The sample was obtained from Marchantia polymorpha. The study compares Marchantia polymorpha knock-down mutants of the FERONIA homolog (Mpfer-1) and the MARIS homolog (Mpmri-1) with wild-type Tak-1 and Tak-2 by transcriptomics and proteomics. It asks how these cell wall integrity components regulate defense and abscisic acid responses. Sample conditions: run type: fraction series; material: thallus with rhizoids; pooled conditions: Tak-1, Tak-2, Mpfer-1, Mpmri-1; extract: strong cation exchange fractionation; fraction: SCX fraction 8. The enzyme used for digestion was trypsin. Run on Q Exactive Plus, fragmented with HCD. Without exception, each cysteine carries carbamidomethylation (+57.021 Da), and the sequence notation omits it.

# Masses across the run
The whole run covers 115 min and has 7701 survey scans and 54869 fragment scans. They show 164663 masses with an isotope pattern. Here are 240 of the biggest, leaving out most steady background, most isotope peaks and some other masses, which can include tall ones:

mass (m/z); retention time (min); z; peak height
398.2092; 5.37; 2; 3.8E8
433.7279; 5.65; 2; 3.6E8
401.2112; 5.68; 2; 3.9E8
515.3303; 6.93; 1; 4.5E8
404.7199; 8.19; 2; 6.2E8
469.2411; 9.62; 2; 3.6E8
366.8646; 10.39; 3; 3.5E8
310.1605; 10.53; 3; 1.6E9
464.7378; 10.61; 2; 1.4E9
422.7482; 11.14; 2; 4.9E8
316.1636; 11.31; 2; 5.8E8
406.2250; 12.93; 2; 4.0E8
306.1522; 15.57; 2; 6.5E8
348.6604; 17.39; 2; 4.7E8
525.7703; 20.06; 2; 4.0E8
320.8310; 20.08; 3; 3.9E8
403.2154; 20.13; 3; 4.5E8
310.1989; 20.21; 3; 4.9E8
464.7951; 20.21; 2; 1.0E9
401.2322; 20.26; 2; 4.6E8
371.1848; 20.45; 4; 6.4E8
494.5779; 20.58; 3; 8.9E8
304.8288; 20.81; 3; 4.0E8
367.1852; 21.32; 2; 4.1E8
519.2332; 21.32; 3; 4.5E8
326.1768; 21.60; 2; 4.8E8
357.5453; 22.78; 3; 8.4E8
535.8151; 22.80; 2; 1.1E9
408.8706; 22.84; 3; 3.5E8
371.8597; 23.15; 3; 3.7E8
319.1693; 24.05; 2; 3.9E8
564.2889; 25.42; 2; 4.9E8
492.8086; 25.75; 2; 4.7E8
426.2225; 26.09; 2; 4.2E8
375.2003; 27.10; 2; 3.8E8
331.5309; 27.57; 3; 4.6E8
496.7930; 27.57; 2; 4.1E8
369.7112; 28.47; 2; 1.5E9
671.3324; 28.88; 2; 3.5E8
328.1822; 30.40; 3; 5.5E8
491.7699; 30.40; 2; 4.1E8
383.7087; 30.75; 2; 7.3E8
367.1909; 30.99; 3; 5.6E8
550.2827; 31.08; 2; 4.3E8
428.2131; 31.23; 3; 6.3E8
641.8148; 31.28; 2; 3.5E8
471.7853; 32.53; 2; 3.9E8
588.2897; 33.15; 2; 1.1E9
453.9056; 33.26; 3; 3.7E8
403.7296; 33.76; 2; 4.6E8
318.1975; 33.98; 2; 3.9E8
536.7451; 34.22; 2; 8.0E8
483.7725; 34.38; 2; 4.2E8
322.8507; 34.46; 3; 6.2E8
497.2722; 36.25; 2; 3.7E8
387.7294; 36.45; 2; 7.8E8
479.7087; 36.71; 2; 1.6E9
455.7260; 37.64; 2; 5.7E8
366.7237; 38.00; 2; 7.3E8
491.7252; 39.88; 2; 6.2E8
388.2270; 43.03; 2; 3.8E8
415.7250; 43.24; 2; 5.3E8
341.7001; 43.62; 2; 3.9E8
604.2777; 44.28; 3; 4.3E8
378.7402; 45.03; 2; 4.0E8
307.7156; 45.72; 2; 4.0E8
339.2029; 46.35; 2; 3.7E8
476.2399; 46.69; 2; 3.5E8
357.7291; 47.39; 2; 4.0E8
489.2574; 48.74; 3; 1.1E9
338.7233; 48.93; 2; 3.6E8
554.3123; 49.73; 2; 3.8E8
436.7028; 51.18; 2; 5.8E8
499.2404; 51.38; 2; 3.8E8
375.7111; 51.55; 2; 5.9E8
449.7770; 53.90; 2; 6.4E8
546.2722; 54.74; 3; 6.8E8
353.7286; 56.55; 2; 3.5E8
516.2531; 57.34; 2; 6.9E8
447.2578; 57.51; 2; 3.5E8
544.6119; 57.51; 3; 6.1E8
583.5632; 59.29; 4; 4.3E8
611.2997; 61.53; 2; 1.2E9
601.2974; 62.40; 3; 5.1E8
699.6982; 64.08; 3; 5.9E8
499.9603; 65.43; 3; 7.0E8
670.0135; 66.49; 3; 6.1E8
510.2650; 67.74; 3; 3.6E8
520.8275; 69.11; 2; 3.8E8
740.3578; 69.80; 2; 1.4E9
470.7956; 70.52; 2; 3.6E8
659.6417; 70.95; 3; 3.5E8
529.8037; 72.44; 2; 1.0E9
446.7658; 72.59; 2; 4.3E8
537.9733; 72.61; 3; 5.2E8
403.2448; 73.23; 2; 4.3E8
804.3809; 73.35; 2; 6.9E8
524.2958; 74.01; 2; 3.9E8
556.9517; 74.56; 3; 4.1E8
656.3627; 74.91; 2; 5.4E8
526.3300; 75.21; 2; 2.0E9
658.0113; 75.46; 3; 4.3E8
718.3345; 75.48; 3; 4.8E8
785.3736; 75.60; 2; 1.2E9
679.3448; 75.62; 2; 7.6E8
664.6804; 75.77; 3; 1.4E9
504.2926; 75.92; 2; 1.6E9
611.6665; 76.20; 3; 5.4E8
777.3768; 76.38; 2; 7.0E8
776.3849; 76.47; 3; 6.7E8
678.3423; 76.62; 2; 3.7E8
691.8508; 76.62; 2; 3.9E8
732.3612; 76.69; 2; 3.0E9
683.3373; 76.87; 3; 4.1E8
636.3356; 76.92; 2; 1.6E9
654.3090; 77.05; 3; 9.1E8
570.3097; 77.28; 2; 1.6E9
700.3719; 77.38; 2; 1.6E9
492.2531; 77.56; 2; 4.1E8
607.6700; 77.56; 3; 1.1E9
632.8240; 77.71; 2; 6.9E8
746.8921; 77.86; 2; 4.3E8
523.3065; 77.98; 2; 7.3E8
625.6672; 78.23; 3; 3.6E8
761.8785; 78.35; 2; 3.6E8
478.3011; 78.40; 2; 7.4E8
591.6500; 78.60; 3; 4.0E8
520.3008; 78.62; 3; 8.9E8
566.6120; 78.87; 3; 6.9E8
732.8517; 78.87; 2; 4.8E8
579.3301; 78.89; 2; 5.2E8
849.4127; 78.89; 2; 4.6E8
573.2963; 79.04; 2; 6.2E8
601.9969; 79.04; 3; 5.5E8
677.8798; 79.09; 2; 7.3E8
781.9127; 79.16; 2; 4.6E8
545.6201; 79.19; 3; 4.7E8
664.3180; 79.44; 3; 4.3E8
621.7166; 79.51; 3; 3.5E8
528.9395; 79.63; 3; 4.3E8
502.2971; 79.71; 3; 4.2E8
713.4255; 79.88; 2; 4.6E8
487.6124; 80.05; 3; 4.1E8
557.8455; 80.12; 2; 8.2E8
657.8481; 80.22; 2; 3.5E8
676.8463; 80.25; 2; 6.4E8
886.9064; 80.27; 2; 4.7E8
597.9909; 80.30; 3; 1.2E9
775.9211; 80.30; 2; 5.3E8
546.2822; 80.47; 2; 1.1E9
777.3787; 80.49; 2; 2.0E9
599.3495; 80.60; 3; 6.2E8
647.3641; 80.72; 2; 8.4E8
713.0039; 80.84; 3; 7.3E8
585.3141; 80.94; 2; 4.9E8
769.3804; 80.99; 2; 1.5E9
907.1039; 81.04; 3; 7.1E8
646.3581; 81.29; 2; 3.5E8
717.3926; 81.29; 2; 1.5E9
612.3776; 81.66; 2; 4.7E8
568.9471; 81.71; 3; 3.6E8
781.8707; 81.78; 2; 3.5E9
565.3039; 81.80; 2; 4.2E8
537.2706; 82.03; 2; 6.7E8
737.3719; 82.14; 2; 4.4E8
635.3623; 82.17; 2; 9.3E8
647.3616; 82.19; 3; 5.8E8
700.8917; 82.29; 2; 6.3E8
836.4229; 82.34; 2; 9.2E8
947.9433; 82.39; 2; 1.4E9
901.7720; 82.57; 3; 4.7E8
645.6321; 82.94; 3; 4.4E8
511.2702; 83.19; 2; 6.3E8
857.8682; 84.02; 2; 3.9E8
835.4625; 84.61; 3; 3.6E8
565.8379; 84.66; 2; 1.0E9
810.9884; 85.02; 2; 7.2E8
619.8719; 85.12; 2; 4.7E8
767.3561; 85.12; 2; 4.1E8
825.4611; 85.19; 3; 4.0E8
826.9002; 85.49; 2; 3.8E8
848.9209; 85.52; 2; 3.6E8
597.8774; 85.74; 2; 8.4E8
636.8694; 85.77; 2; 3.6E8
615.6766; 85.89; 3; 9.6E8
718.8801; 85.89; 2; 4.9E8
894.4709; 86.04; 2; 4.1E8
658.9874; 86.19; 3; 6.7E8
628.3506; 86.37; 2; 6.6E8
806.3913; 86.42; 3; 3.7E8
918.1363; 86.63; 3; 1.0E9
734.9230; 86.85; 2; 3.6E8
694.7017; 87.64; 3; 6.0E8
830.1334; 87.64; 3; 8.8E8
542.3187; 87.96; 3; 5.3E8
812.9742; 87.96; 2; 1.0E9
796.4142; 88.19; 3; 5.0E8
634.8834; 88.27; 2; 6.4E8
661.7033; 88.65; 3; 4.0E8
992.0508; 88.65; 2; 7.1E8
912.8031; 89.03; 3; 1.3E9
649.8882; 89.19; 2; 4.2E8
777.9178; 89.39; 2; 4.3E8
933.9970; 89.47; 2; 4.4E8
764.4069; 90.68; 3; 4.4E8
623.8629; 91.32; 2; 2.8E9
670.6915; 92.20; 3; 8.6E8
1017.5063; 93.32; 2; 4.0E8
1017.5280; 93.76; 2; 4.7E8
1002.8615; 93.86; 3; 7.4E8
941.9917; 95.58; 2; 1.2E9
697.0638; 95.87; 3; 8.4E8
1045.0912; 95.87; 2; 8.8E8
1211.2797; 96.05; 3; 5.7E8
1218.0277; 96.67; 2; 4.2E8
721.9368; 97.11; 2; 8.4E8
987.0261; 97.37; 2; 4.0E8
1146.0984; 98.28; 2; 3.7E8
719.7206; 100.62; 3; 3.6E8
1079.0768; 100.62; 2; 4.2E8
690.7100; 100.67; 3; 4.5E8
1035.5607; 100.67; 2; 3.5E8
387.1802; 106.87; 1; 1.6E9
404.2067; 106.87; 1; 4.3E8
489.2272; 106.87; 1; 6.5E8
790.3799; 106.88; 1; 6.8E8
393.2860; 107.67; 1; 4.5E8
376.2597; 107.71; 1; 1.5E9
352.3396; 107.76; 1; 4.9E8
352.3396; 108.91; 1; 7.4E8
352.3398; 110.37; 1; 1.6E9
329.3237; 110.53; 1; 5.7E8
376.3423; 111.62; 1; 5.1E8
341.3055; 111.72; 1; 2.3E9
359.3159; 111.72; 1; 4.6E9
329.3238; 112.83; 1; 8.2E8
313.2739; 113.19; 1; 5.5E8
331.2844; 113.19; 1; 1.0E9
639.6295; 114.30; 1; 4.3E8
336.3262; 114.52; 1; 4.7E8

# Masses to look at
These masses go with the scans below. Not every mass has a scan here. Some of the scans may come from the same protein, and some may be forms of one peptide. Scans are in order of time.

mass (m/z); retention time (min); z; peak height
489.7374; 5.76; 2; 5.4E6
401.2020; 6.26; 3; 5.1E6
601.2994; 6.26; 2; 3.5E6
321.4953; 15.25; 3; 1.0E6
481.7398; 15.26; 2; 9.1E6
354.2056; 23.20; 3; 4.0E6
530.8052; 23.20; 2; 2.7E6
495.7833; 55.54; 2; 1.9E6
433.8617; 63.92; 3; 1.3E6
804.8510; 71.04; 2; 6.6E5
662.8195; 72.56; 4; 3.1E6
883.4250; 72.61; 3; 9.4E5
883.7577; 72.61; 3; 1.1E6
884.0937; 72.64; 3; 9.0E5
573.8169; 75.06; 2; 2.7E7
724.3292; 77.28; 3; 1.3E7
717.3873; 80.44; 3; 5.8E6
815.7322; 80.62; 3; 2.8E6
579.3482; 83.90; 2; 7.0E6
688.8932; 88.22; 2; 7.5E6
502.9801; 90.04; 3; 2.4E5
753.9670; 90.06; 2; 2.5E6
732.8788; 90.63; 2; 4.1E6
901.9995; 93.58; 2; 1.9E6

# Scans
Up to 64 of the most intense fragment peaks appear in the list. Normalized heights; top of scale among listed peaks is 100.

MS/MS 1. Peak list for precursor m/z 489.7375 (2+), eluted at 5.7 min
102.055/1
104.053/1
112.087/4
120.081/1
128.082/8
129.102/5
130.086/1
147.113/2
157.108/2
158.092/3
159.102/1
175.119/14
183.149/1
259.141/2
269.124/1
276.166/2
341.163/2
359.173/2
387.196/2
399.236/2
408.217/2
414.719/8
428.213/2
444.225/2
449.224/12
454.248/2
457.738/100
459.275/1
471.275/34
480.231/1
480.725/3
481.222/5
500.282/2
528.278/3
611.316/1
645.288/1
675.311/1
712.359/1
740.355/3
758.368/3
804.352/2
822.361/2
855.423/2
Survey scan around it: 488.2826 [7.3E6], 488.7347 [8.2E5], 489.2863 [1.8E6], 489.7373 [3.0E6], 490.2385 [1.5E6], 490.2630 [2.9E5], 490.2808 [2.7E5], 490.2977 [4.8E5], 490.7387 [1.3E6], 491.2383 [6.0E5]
Likeliest peptide: RIEEM[Oxidation]ER (confidence 90%)
From: Pentacotripeptide-repeat region of PRORP domain-containing protein (AXG93_4102s1040, A0A176VYQ6)
Peak assignments:
Imm-E 102.055
Imm-M 104.053
Imm-R-NH3 112.087
y1-H2O 157.108
y1-NH3 158.092
y1 175.119
y3-CH4SO 387.196
b3 399.236
prec-CH4SO 2+ 457.738
prec-H2O 2+ 480.725
prec-NH3 2+ 481.222
a4 500.282
b4 528.278
b5-CH4SO 611.316
b5 675.311
b6-CH4SO 740.355
y6-CH4SO 758.368
b6 804.352
y6 822.361

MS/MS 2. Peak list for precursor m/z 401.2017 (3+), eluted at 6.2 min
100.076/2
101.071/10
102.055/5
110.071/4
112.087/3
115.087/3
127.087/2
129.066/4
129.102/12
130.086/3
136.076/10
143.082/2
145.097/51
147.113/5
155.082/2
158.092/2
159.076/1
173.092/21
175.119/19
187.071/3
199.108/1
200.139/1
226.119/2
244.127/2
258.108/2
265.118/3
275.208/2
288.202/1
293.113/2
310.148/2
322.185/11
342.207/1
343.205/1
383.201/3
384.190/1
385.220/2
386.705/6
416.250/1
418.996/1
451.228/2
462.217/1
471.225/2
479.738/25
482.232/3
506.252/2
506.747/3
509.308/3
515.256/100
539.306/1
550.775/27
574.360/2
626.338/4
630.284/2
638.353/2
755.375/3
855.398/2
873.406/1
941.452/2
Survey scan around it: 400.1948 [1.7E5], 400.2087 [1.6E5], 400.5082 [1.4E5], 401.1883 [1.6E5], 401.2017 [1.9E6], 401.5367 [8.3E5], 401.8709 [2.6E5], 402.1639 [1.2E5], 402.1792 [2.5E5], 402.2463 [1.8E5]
Likeliest peptide: TAAGEESRPQR (confidence 99%)
From: Nas2 N-terminal domain-containing protein (AXG93_4280s1130, A0A176WMG6)
Peak assignments:
Imm-Q 101.071
Imm-E 102.055
Imm-R-NH3 112.087
internal AA-CO 115.087
internal AG 129.066
internal AA 143.082
a2 145.097
b2-H2O 155.082
y1-NH3 158.092
internal GE-CO 159.076
b2 173.092
y1 175.119
internal GE 187.071
b3-H2O 226.119
b3 244.127
internal AGE 258.108
y5 2+ 322.185
y3-NH3 383.201
y6 2+ 386.705
y7 2+ 451.228
y8-NH3 2+ 471.225
y8 2+ 479.738
y9-H2O 2+ 506.252
y9-NH3 2+ 506.747
y9 2+ 515.256
y4-NH3 539.306
y10 2+ 550.775
y5-NH3 626.338
y6-NH3 755.375

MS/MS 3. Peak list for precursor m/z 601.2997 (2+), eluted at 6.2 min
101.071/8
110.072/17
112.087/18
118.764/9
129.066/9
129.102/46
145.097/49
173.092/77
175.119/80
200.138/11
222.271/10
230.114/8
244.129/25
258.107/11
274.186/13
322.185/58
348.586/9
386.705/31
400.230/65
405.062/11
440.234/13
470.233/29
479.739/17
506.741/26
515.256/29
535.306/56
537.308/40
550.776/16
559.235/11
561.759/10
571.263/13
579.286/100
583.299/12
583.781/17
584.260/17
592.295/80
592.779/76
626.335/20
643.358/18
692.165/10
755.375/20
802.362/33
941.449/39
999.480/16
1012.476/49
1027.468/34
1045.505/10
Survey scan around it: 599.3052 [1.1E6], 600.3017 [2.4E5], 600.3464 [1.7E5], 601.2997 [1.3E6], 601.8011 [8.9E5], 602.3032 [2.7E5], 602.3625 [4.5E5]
Same neutral mass as scan 2, at another charge and at about the same time. Shared peaks include that scan's b2, b3, y1, y5 2+, y6 2+, y8 2+, y9 2+ and y10 2+.
Likeliest peptide: TAAGEESRPQR (confidence 99%)
From: Nas2 N-terminal domain-containing protein (AXG93_4280s1130, A0A176WMG6)
Peak assignments:
Imm-Q 101.071
Imm-R-NH3 112.087
internal AG 129.066
a2 145.097
b2 173.092
y1 175.119
b3 244.129
internal AGE 258.107
y5 2+ 322.185
y6 2+ 386.705
y3 400.230
internal ESRP 470.233
y8 2+ 479.739
y9-NH3 2+ 506.741
y9 2+ 515.256
y10 2+ 550.776
b6 559.235
prec-H2O 2+ 592.295
prec-NH3 2+ 592.779
y5-NH3 626.335
y5 643.358
y6-NH3 755.375
b8 802.362
y8-NH3 941.449
y9-NH3 1012.476

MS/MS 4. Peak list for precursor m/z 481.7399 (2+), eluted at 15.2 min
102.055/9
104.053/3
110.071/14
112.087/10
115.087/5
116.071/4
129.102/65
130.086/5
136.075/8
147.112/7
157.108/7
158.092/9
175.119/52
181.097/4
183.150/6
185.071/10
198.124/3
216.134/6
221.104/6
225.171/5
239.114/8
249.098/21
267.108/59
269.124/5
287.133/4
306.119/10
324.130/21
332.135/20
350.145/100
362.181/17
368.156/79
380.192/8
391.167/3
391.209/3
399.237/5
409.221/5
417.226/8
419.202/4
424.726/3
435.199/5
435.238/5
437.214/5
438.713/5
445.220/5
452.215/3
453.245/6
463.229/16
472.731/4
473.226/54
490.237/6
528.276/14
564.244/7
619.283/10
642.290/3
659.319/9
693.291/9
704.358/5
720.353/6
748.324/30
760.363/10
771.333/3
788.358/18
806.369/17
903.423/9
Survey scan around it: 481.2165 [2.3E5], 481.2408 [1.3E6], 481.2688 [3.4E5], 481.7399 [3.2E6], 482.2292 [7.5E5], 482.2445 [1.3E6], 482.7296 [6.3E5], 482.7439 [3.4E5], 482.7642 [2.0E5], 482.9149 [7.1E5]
Compared with scan 1, this peptide measures about 16.00 Da lighter. The peaks in common include that scan's b3, b4 and y1. Shifted by that mass: that scan's b5 to 659.319, b6 to 788.358, y6 to 806.369.
Likeliest peptide: RIEEMER (confidence 99%)
From: Pentacotripeptide-repeat region of PRORP domain-containing protein (AXG93_4102s1040, A0A176VYQ6)
Peak assignments:
Imm-E 102.055
Imm-M 104.053
Imm-R-NH3 112.087
y1-H2O 157.108
y1-NH3 158.092
y1 175.119
y2-NH3 287.133
b3 399.237
y3 435.199
prec-H2O 2+ 472.731
prec-NH3 2+ 473.226
b4 528.276
y4 564.244
b5-NH3 642.290
b5 659.319
y5 693.291
a6 760.363
b6-NH3 771.333
b6 788.358
y6 806.369

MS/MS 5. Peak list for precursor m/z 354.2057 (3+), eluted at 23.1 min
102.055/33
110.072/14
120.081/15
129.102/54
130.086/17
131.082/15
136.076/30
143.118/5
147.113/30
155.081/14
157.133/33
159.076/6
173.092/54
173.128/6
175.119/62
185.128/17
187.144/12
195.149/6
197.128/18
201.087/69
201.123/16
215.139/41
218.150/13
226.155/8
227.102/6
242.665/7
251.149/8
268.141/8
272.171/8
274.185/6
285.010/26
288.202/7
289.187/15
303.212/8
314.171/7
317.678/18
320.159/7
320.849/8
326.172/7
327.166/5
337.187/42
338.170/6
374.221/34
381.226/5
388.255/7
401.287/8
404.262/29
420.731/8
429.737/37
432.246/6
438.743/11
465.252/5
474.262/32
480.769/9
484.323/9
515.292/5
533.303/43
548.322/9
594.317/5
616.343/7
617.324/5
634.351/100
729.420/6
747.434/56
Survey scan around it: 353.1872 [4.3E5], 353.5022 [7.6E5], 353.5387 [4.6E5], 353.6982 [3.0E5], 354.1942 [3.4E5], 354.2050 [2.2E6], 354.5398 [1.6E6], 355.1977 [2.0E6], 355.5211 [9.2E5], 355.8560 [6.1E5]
Likeliest peptide: IAELTETKR (confidence 99%)
From: Pentacotripeptide-repeat region of PRORP domain-containing protein (AXG93_4102s1040, A0A176VYQ6)
Peak assignments:
Imm-E 102.055
a2 157.133
internal AE-CO 173.092
y1 175.119
b2 185.128
internal LT-CO 187.144
internal LT-H2O 197.128
internal AE 201.087
internal LT 215.139
y2 303.212
b3 314.171
y5 2+ 317.678
y6 2+ 374.221
y3 404.262
y7-H2O 2+ 429.737
y7 2+ 438.743
y8-H2O 2+ 465.252
y8 2+ 474.262
y4-H2O 515.292
y4 533.303
y5-H2O 616.343
y5-NH3 617.324
y5 634.351
y6-H2O 729.420
y6 747.434

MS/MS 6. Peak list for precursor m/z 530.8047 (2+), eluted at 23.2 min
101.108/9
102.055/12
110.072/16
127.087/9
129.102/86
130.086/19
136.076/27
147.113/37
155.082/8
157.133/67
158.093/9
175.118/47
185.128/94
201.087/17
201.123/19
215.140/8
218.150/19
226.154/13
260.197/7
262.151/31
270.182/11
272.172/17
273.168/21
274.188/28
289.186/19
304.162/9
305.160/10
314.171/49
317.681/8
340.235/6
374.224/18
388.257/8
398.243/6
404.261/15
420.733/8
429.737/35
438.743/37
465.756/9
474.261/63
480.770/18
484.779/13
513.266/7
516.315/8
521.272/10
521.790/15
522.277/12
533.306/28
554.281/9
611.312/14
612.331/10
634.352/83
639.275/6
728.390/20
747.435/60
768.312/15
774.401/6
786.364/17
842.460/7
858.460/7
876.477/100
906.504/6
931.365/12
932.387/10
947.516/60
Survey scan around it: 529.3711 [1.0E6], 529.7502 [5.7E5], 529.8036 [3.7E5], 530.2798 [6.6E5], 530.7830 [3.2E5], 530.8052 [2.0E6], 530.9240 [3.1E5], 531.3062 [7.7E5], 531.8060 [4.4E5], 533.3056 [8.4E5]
The same neutral mass as scan 5, in a different charge state and at about the same time. Shared peaks include scan 5's y3, y4, y5, y5 2+, y6, y6 2+, y7 2+ and y8 2+.
Likeliest peptide: IAELTETKR (confidence 99%)
From: Pentacotripeptide-repeat region of PRORP domain-containing protein (AXG93_4102s1040, A0A176VYQ6)
Peak assignments:
Imm-K 101.108
Imm-E 102.055
a2 157.133
y1-NH3 158.093
y1 175.118
b2 185.128
internal AE 201.087
internal LT 215.140
b3 314.171
y5 2+ 317.681
y6 2+ 374.224
y3 404.261
y7-H2O 2+ 429.737
y7 2+ 438.743
y8 2+ 474.261
y4 533.306
y5 634.352
y6 747.435
y7-H2O 858.460
y7 876.477
y8 947.516

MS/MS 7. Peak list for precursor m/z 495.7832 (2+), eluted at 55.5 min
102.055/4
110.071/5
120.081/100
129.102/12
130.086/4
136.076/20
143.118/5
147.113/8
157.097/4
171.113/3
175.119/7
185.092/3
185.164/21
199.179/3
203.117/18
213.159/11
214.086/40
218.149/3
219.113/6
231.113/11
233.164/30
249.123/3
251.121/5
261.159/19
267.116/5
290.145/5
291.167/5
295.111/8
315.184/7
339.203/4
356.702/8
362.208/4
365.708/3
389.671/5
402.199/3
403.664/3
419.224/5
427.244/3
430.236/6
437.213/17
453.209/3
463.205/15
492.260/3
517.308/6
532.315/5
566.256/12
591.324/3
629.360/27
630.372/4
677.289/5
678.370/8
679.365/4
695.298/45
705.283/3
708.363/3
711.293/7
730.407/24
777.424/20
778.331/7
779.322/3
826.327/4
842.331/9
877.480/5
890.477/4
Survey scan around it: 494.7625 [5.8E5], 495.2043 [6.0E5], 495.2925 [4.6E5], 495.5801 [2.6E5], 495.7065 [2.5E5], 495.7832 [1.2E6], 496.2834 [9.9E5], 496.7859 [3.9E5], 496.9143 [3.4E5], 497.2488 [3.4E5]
Likeliest peptide: LFTPLQSGK (confidence 99%)
From: Elongator complex protein 5 (Mp_7g09690, A0AAF6BXV1)
Peak assignments:
Imm-F 120.081
y1-H2O 129.102
y1-NH3 130.086
y1 147.113
a2 233.164
b2 261.159
y3 291.167
y6 2+ 315.184
internal PLQ 339.203
y7-H2O 2+ 356.702
b3 362.208
y7 2+ 365.708
y4-NH3 402.199
y4 419.224
y8-H2O 2+ 430.236
y6 629.360
y7 730.407
y8 877.480

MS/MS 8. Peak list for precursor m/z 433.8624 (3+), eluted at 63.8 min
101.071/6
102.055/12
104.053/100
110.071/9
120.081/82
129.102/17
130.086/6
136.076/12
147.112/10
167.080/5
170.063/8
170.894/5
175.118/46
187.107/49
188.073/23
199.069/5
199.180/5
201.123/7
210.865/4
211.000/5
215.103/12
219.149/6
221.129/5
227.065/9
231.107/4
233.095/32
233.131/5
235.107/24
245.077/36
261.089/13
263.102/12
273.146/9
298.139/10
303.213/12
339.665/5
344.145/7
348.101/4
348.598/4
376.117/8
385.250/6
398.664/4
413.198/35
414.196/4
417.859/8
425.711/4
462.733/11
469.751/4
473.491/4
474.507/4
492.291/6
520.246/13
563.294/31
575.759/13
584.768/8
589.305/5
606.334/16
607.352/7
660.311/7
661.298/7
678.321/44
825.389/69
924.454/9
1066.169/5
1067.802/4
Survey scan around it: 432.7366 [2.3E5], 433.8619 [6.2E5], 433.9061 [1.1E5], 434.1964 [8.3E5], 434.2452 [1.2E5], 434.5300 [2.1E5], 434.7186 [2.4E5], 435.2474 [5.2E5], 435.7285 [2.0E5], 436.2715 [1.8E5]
Likeliest peptide: MEDVFDEMKR (confidence 99%)
From: Pentacotripeptide-repeat region of PRORP domain-containing protein (AXG93_4102s1040, A0A176VYQ6)
Peak assignments:
Imm-E 102.055
Imm-M 104.053
Imm-F 120.081
y1 175.118
internal DV-CO 187.107
internal DV 215.103
internal ED-H2O 227.065
a2 233.095
internal FD-CO 235.107
internal ED 245.077
b2 261.089
internal FD 263.102
y4-H2O 2+ 273.146
y2 303.213
y5 2+ 339.665
internal EDV 344.145
b3 376.117
y6 2+ 413.198
y7 2+ 462.733
y8 2+ 520.246
y4 563.294
y9-H2O 2+ 575.759
y9 2+ 584.768
y5-H2O 660.311
y5-NH3 661.298
y5 678.321
y6 825.389
y7 924.454

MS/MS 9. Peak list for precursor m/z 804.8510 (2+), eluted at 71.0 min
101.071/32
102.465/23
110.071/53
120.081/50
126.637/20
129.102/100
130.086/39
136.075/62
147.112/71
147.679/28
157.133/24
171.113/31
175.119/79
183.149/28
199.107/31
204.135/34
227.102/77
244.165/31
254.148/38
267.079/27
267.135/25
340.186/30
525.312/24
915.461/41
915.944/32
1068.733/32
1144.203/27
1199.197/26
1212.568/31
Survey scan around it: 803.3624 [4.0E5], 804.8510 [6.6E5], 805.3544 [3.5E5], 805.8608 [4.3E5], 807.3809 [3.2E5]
Likeliest peptide: unidentified

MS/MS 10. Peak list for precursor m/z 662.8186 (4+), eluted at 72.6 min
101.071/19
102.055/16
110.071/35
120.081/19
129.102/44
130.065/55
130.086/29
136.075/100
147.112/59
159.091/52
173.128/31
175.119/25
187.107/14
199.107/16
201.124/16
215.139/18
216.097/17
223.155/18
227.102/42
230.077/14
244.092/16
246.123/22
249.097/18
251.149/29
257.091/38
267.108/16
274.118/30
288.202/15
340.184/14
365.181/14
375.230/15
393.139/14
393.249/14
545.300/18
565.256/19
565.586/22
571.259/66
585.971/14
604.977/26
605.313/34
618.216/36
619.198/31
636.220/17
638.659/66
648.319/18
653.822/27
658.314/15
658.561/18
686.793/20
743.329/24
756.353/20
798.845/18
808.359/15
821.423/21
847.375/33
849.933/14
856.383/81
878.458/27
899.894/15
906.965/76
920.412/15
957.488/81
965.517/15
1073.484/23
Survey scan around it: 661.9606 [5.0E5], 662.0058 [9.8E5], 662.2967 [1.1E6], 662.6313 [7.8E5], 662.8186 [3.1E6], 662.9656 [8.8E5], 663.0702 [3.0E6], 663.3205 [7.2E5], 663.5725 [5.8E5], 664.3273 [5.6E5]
Likeliest peptide: QDYNDVTGGGPQHQSVSELKDFVK (confidence 90%)
From: SM/Sec1-family protein (Mp_4g15500, A0AAF6BA78)
Peak assignments:
a1 101.071
Imm-E 102.055
Imm-H 110.071
Imm-F 120.081
y1-H2O 129.102
y1-NH3 130.086
Imm-Y 136.075
y1 147.112
internal VT-CO 173.128
internal SV 187.107
internal VT 201.124
a2 216.097
internal ND 230.077
b2 244.092
y6 2+ 375.230
internal DYN 393.139
y3 393.249
y16 3+ 585.971
y17 3+ 604.977
y17 3+ isotope 605.313
b5-H2O 618.216
b5-NH3 619.198
b5 636.220
y18 3+ 638.659
prec-H2O 4+ 658.314
prec-NH3 4+ 658.561
y14 2+ 821.423
y15 2+ 849.933
y16 2+ 878.458
y17 2+ 906.965
y18 2+ 957.488
y8 965.517

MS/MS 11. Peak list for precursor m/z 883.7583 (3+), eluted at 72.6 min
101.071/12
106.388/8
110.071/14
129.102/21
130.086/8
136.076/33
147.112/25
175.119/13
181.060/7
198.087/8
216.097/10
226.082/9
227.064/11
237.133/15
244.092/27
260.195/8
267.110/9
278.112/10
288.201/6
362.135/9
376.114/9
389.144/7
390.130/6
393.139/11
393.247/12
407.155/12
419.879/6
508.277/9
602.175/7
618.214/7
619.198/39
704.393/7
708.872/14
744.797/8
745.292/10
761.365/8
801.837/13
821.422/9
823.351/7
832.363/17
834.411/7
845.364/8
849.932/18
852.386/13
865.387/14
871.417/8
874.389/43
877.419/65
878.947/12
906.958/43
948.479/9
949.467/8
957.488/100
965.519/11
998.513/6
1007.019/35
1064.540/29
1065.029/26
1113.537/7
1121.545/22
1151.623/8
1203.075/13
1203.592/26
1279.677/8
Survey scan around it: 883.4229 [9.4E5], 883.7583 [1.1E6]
Likeliest peptide: QDYNDVTGGGPQHQSVSELKDFVK as its M+1 isotope (confidence 99%)
From: SM/Sec1-family protein (Mp_4g15500, A0AAF6BA78)
Peak assignments:
a1 101.071
Imm-H 110.071
y1-H2O 129.102
y1-NH3 130.086
Imm-Y 136.076
y1 147.112
a2 216.097
b2-H2O 226.082
b2-NH3 227.064
b2 244.092
internal YN 278.112
b3-H2O 389.144
b3-NH3 390.130
internal DYN 393.139
y3 393.247
b3 407.155
y4 508.277
b5-H2O 618.214
b5-NH3 619.198
y12 2+ 708.872
y14 2+ 821.422
y15 2+ 849.932
prec-H2O 3+ 877.419
y17 2+ 906.958
y18-H2O 2+ 948.479
y18 2+ 957.488
y8 965.519
y19-NH3 2+ 998.513
y19 2+ 1007.019
y20 2+ 1064.540
y21 2+ 1121.545
y10 1151.623
y22 2+ 1203.075
y11 1279.677

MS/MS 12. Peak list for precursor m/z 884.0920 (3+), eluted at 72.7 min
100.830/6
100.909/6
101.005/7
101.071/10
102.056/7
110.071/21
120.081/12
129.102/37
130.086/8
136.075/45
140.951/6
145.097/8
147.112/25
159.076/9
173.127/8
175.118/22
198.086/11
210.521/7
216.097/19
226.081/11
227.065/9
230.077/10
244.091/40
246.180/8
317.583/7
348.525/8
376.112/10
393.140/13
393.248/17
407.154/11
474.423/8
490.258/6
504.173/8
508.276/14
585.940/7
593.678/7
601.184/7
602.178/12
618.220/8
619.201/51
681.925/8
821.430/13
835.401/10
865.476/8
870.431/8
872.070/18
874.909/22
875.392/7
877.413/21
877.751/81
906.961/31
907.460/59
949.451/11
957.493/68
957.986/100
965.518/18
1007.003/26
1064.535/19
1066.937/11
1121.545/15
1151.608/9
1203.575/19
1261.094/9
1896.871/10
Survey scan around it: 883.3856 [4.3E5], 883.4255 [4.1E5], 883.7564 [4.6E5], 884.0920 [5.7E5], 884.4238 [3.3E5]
Likeliest peptide: QDYNDVTGGGPQHQSVSELKDFVK as its M+2 isotope (confidence 95%)
From: SM/Sec1-family protein (Mp_4g15500, A0AAF6BA78)
Peak assignments:
a1 101.071
Imm-E 102.056
Imm-H 110.071
Imm-F 120.081
y1-H2O 129.102
y1-NH3 130.086
Imm-Y 136.075
y1 147.112
internal TG 159.076
a2 216.097
b2-H2O 226.081
b2-NH3 227.065
internal ND 230.077
b2 244.091
y2 246.180
internal DYN 393.140
y3 393.248
b3 407.154
y4-H2O 490.258
b4-NH3 504.173
y4 508.276
b5-H2O 618.220
b5-NH3 619.201
y14 2+ 821.430
prec-H2O 3+ 877.413
prec-NH3 3+ 877.751
y17 2+ 906.961
y17 2+ isotope 907.460
y18 2+ 957.493
y8 965.518
y19 2+ 1007.003
y20 2+ 1064.535
y21 2+ 1121.545
y10 1151.608

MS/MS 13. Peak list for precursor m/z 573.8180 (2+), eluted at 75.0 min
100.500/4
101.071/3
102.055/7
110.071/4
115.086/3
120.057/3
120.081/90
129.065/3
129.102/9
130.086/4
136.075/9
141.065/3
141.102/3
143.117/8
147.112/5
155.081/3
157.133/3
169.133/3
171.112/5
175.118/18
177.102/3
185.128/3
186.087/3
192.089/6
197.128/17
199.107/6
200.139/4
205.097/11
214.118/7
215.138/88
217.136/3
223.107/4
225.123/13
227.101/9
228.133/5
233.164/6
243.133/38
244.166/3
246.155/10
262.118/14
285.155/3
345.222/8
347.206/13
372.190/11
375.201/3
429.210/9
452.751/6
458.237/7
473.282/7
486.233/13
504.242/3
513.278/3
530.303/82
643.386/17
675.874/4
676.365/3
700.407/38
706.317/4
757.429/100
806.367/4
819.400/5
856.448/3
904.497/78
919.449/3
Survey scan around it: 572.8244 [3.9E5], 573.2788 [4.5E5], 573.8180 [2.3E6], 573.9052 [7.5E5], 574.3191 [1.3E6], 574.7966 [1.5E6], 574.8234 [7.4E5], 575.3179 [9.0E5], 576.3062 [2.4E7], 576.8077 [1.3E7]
Likeliest peptide: ELFGGIGQVAR (confidence 99%)
From: RRM domain-containing protein (AXG93_613s1070, A0A176VKP4)
Peak assignments:
Imm-Q 101.071
a1 102.055
Imm-F 120.081
internal GI-CO 143.117
internal GI 171.112
y1 175.118
internal FG-CO 177.102
internal GQ 186.087
internal QV-CO 200.139
internal FG 205.097
a2 215.138
b2-H2O 225.123
internal QV 228.133
b2 243.133
y2 246.155
internal FGG 262.118
internal GQV 285.155
y3 345.222
b3-H2O 372.190
internal LFGG 375.201
b4-H2O 429.210
y9 2+ 452.751
y4 473.282
b5-H2O 486.233
b5 504.242
y5-NH3 513.278
y5 530.303
y6 643.386
y7 700.407
y8 757.429
y9 904.497

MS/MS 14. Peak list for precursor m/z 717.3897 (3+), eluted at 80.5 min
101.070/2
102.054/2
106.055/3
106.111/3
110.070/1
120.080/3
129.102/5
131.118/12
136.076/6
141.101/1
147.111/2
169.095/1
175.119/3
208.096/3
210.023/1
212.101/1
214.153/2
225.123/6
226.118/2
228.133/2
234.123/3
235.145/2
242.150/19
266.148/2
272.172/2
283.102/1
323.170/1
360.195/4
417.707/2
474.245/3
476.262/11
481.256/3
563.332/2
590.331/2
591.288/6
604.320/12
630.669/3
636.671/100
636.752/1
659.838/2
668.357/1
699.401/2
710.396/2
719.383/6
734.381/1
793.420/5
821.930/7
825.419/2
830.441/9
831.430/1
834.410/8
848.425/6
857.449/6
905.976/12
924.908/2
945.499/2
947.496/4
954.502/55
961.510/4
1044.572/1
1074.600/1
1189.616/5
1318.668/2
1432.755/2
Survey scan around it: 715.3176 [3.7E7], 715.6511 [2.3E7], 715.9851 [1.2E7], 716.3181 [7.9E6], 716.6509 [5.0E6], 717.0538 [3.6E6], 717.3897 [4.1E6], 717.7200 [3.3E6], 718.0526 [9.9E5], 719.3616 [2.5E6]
Likeliest peptide: LQPPAGPGLSGNLLDKDGFPR as its M+1 isotope (confidence 90%)
From: Nas2 N-terminal domain-containing protein (AXG93_4280s1130, A0A176WMG6)
Peak assignments:
Imm-Q 101.070
Imm-F 120.080
internal PA-CO 141.101
internal PA 169.095
y1 175.119
internal GPG 212.101
a2 214.153
b2-NH3 225.123
internal QP 226.118
internal NL 228.133
b2 242.150
internal PPA 266.148
y2 272.172
internal QPP 323.170
y6 2+ 360.195
y7 2+ 417.707
y4 476.262
y5 591.288
y18 3+ 604.320
y19 3+ 636.671
y12 2+ 659.838
y6 719.383
y15 2+ 793.420
y16 2+ 821.930
y7 834.410
y17 2+ 857.449
y18 2+ 905.976
y19-H2O 2+ 945.499
y8 947.496
y19 2+ 954.502
y12 1318.668

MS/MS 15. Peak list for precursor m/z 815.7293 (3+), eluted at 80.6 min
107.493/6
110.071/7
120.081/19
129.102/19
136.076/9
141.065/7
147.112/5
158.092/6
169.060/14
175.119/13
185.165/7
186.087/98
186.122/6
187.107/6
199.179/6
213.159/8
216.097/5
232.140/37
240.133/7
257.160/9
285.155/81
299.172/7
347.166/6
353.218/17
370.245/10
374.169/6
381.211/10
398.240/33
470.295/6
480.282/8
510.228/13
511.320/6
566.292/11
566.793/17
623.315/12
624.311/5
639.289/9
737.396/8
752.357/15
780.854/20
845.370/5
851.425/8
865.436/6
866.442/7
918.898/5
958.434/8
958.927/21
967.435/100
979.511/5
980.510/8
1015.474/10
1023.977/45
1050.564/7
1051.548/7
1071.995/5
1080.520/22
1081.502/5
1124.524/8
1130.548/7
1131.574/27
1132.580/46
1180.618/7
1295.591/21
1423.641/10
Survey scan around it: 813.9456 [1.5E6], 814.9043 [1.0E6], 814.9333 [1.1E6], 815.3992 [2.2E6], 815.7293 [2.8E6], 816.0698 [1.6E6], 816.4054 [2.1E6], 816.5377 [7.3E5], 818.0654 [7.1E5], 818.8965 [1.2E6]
Likeliest peptide: ANVILPFEHQGNGSEVEIYDGR as its M+1 isotope (confidence 90%)
From: Elongator complex protein 5 (Mp_7g09690, A0AAF6BXV1)
Peak assignments:
Imm-H 110.071
Imm-F 120.081
Imm-Y 136.076
a2 158.092
b2-NH3 169.060
y1 175.119
internal VI-CO 185.165
b2 186.087
internal VI 213.159
y2 232.140
a3 257.160
b3 285.155
y3 347.166
a4 370.245
internal PFE 374.169
b4-NH3 381.211
b4 398.240
y4 510.228
b5 511.320
b10-NH3 2+ 566.793
y5 623.315
y12-H2O 2+ 639.289
y6 752.357
y14 2+ 780.854
y15 2+ 845.370
y7 851.425
y17-H2O 2+ 958.434
y17-NH3 2+ 958.927
y17 2+ 967.435
y18 2+ 1023.977
y19 2+ 1080.520
y10 1124.524
b10-NH3 1132.580
y12 1295.591
y13 1423.641

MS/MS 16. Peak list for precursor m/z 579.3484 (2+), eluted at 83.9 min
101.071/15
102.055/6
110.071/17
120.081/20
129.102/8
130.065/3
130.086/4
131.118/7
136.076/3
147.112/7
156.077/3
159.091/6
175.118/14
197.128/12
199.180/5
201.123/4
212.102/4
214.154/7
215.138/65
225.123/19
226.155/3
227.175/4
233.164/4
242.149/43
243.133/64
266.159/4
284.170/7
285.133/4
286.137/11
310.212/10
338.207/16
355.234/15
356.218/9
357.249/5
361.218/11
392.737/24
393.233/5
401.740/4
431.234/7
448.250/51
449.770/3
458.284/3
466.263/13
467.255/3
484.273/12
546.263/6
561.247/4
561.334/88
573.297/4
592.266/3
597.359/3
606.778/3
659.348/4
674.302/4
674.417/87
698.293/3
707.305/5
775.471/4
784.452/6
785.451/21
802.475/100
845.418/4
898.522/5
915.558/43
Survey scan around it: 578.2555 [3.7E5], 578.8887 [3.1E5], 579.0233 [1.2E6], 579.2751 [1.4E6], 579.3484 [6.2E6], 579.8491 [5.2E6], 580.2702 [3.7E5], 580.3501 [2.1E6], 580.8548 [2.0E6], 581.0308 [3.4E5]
Likeliest peptide: ELIQILSSVR (confidence 99%)
From: SM/Sec1-family protein (Mp_4g15500, A0AAF6BA78)
Peak assignments:
Imm-Q 101.071
a1 102.055
y1 175.118
internal LI-CO 199.180
internal LS 201.123
internal IQ-CO 214.154
a2 215.138
b2-H2O 225.123
internal LI 227.175
internal IQ 242.149
b2 243.133
b3-H2O 338.207
internal LIQ 355.234
b3 356.218
y3 361.218
y7-H2O 2+ 392.737
y7 2+ 401.740
y4 448.250
y8-NH3 2+ 449.770
y8 2+ 458.284
b4-H2O 466.263
b4 484.273
y5 561.334
b5 597.359
y6 674.417
y7-NH3 785.451
y7 802.475
y8 915.558

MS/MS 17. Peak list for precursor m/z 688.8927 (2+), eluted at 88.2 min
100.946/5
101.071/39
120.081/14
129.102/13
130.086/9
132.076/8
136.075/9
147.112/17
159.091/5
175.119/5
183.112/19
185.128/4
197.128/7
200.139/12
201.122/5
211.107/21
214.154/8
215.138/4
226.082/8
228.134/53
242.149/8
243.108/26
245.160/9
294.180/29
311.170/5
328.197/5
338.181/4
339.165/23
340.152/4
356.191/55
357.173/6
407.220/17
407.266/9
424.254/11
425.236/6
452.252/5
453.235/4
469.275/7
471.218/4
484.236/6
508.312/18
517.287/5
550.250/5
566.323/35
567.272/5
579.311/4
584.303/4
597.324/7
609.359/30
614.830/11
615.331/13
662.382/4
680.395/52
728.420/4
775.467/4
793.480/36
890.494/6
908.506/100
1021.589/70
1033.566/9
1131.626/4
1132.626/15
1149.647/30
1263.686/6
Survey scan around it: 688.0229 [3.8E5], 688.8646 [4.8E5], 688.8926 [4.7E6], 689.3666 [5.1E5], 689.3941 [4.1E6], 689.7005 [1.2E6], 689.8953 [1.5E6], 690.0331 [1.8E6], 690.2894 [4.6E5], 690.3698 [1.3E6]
Likeliest peptide: LNQLDLATTLFK (confidence 99%)
From: Pentacotripeptide-repeat region of PRORP domain-containing protein (AXG93_4102s1040, A0A176VYQ6)
Peak assignments:
Imm-Q 101.071
Imm-F 120.081
y1-H2O 129.102
y1-NH3 130.086
y1 147.112
internal LA 185.128
internal TL-H2O 197.128
a2 200.139
b2-NH3 211.107
internal QL-CO 214.154
internal TL 215.138
b2 228.134
internal QL 242.149
internal NQ 243.108
y2 294.180
a3 328.197
b3-H2O 338.181
b3-NH3 339.165
b3 356.191
internal QLD 357.173
y3 407.266
b4-NH3 452.252
b4 469.275
internal NQLD 471.218
y4 508.312
y10-H2O 2+ 566.323
b5-NH3 567.272
b5 584.303
y5 609.359
y6-H2O 662.382
y6 680.395
y7-H2O 775.467
y7 793.480
y8-H2O 890.494
y8 908.506
y9 1021.589
y10-NH3 1132.626
y10 1149.647
y11 1263.686

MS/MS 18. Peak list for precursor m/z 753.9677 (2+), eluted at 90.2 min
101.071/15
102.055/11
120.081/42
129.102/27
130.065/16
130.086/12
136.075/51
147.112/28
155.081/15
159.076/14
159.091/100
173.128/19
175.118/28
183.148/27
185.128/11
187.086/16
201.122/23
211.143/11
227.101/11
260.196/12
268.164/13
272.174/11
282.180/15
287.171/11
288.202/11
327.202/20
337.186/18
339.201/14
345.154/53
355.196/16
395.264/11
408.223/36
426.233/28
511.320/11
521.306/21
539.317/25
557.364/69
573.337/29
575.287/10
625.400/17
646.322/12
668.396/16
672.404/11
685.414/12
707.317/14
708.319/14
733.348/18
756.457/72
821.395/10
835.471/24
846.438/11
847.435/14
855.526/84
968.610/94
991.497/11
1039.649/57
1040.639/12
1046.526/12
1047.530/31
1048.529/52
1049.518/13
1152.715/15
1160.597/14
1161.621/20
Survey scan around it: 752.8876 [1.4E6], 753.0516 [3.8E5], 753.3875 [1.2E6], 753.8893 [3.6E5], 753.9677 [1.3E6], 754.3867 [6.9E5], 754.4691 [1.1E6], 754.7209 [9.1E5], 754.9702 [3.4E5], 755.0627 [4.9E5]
Likeliest peptide: LSGPLALVAQPSLLK (confidence 99%)
From: SM/Sec1-family protein (Mp_4g15500, A0AAF6BA78)
Peak assignments:
Imm-Q 101.071
y1-H2O 129.102
y1-NH3 130.086
y1 147.112
a2 173.128
b2 201.122
y2 260.196
internal GPL 268.164
internal PLA 282.180
a4 327.202
b4-H2O 337.186
internal GPLA 339.201
b4 355.196
internal PLAL 395.264
internal QPSL 426.233
y10-H2O 2+ 511.320
b6-H2O 521.306
b6 539.317
y5 557.364
y12 2+ 625.400
y6-NH3 668.396
y7 756.457
y8 855.526
y9 968.610
y10 1039.649

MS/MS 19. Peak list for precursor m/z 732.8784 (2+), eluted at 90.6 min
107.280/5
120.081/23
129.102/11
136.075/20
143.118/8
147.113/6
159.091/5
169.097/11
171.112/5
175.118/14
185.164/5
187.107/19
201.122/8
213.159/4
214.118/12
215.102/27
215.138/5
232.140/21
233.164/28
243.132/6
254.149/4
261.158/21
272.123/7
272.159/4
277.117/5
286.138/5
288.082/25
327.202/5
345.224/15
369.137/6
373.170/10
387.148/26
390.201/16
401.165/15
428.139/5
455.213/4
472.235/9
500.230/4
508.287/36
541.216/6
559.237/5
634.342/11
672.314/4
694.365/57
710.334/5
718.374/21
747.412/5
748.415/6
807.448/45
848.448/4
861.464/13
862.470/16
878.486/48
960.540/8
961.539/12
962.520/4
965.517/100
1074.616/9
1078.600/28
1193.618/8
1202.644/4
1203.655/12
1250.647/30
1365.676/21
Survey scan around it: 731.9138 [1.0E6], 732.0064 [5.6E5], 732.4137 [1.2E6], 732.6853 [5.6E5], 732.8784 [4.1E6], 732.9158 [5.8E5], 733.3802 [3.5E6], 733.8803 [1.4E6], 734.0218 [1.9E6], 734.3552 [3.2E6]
Likeliest peptide: VDGDLSALWYLGR (confidence 99%)
From: SM/Sec1-family protein (Mp_4g15500, A0AAF6BA78)
Peak assignments:
Imm-Y 136.075
internal LG-CO 143.118
Imm-W 159.091
internal LG 171.112
y1 175.118
a2 187.107
internal LS 201.122
b2 215.102
y2 232.140
internal LSA-H2O 254.149
b3 272.123
internal LSA 272.159
internal GDL 286.138
internal DGD 288.082
y3 345.224
b4-H2O 369.137
internal GDLS 373.170
b4 387.148
internal DGDL 401.165
a5 472.235
b5 500.230
y4 508.287
y5 694.365
y6 807.448
y7-NH3 861.464
y7 878.486
y8 965.517
y9 1078.600
y10 1193.618
y11 1250.647
y12 1365.676

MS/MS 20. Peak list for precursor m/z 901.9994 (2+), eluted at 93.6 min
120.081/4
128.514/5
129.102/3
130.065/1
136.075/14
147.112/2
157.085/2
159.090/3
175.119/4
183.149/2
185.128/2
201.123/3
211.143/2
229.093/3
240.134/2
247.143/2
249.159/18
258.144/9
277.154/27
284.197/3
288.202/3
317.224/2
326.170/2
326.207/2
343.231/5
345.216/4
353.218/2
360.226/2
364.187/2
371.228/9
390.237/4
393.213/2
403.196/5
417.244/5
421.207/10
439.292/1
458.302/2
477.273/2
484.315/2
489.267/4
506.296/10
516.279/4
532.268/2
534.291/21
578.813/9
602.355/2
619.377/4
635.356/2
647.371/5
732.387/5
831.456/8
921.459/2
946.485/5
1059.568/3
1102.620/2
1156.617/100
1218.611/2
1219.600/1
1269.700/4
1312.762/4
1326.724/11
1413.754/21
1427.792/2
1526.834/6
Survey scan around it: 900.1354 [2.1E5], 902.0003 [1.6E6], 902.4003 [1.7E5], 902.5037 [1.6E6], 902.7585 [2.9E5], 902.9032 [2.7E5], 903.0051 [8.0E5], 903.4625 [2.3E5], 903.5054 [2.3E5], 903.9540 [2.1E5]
Likeliest peptide: IYISGLPLDVTVDELR (confidence 99%)
From: RRM domain-containing protein (AXG93_613s1070, A0A176VKP4)
Peak assignments:
Imm-Y 136.075
y1 175.119
internal LP-CO 183.149
internal IS 201.123
internal LP 211.143
internal ISG-H2O 240.134
a2 249.159
internal ISG 258.144
b2 277.154
y2 288.202
internal PLD 326.170
internal YIS 364.187
internal ISGL 371.228
b3 390.237
y3 417.244
internal YISG 421.207
b4 477.273
a5 506.296
b5-H2O 516.279
y4 532.268
b5 534.291
y10 2+ 578.813
a6 619.377
y11 2+ 635.356
b6 647.371
y6 732.387
y7 831.456
y8 946.485
y9 1059.568
y10 1156.617
y11 1269.700
y12 1326.724
y13 1413.754
y14 1526.834

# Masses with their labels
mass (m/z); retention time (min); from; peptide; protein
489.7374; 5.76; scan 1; RIEEM[Oxidation]ER; Pentacotripeptide-repeat region of PRORP domain-containing protein (A0A176VYQ6)
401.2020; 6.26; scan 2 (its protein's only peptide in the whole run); TAAGEESRPQR; Nas2 N-terminal domain-containing protein (A0A176WMG6) (rests on one peptide)
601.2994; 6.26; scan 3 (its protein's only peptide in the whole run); TAAGEESRPQR; Nas2 N-terminal domain-containing protein (A0A176WMG6) (rests on one peptide)
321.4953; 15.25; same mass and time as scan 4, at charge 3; RIEEMER; Pentacotripeptide-repeat region of PRORP domain-containing protein (A0A176VYQ6)
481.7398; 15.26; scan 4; RIEEMER; Pentacotripeptide-repeat region of PRORP domain-containing protein (A0A176VYQ6)
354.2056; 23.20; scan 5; IAELTETKR; Pentacotripeptide-repeat region of PRORP domain-containing protein (A0A176VYQ6)
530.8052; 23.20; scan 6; IAELTETKR; Pentacotripeptide-repeat region of PRORP domain-containing protein (A0A176VYQ6)
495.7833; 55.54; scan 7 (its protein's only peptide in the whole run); LFTPLQSGK; Elongator complex protein 5 (A0AAF6BXV1) (rests on one peptide)
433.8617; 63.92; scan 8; MEDVFDEMKR; Pentacotripeptide-repeat region of PRORP domain-containing protein (A0A176VYQ6)
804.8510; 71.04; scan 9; no label; -
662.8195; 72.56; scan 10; QDYNDVTGGGPQHQSVSELKDFVK; SM/Sec1-family protein (A0AAF6BA78)
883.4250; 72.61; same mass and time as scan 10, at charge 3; QDYNDVTGGGPQHQSVSELKDFVK; SM/Sec1-family protein (A0AAF6BA78)
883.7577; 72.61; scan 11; QDYNDVTGGGPQHQSVSELKDFVK as its M+1 isotope; SM/Sec1-family protein (A0AAF6BA78)
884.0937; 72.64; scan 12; QDYNDVTGGGPQHQSVSELKDFVK as its M+2 isotope; SM/Sec1-family protein (A0AAF6BA78)
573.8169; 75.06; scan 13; ELFGGIGQVAR; RRM domain-containing protein (A0A176VKP4)
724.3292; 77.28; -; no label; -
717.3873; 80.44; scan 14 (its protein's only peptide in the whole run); LQPPAGPGLSGNLLDKDGFPR as its M+1 isotope; Nas2 N-terminal domain-containing protein (A0A176WMG6) (rests on one peptide)
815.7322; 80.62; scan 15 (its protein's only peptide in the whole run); ANVILPFEHQGNGSEVEIYDGR as its M+1 isotope; Elongator complex protein 5 (A0AAF6BXV1) (rests on one peptide)
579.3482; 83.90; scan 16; ELIQILSSVR; SM/Sec1-family protein (A0AAF6BA78)
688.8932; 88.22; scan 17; LNQLDLATTLFK; Pentacotripeptide-repeat region of PRORP domain-containing protein (A0A176VYQ6)
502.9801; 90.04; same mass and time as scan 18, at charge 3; LSGPLALVAQPSLLK; SM/Sec1-family protein (A0AAF6BA78)
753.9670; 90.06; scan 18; LSGPLALVAQPSLLK; SM/Sec1-family protein (A0AAF6BA78)
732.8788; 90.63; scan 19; VDGDLSALWYLGR; SM/Sec1-family protein (A0AAF6BA78)
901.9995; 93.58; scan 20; IYISGLPLDVTVDELR; RRM domain-containing protein (A0A176VKP4)

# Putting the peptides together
- Scans 1, 4, 5, 6, 8 and 17: 4 peptides of Pentacotripeptide-repeat region of PRORP domain-containing protein (AXG93_4102s1040, A0A176VYQ6). These scans cover residues 151-159, 207-218, 420-426 and 495-504 of its 568 residues.
- Scans 2, 3 and 14: 2 peptides of Nas2 N-terminal domain-containing protein (AXG93_4280s1130, A0A176WMG6). These scans cover residues 31-51 and 103-113 of its 244 residues.
- Scans 7 and 15: 2 peptides of Elongator complex protein 5 (Mp_7g09690, A0AAF6BXV1). These scans cover residues 263-271 and 292-313 of its 373 residues.
- Scans 10, 11, 12, 16, 18 and 19: 4 peptides of SM/Sec1-family protein (Mp_4g15500, A0AAF6BA78). These scans cover residues 24-33, 44-58, 165-177 and 315-338 of its 606 residues.
- Scans 13 and 20: 2 peptides of RRM domain-containing protein (AXG93_613s1070, A0A176VKP4). These scans cover residues 152-178 of its 287 residues.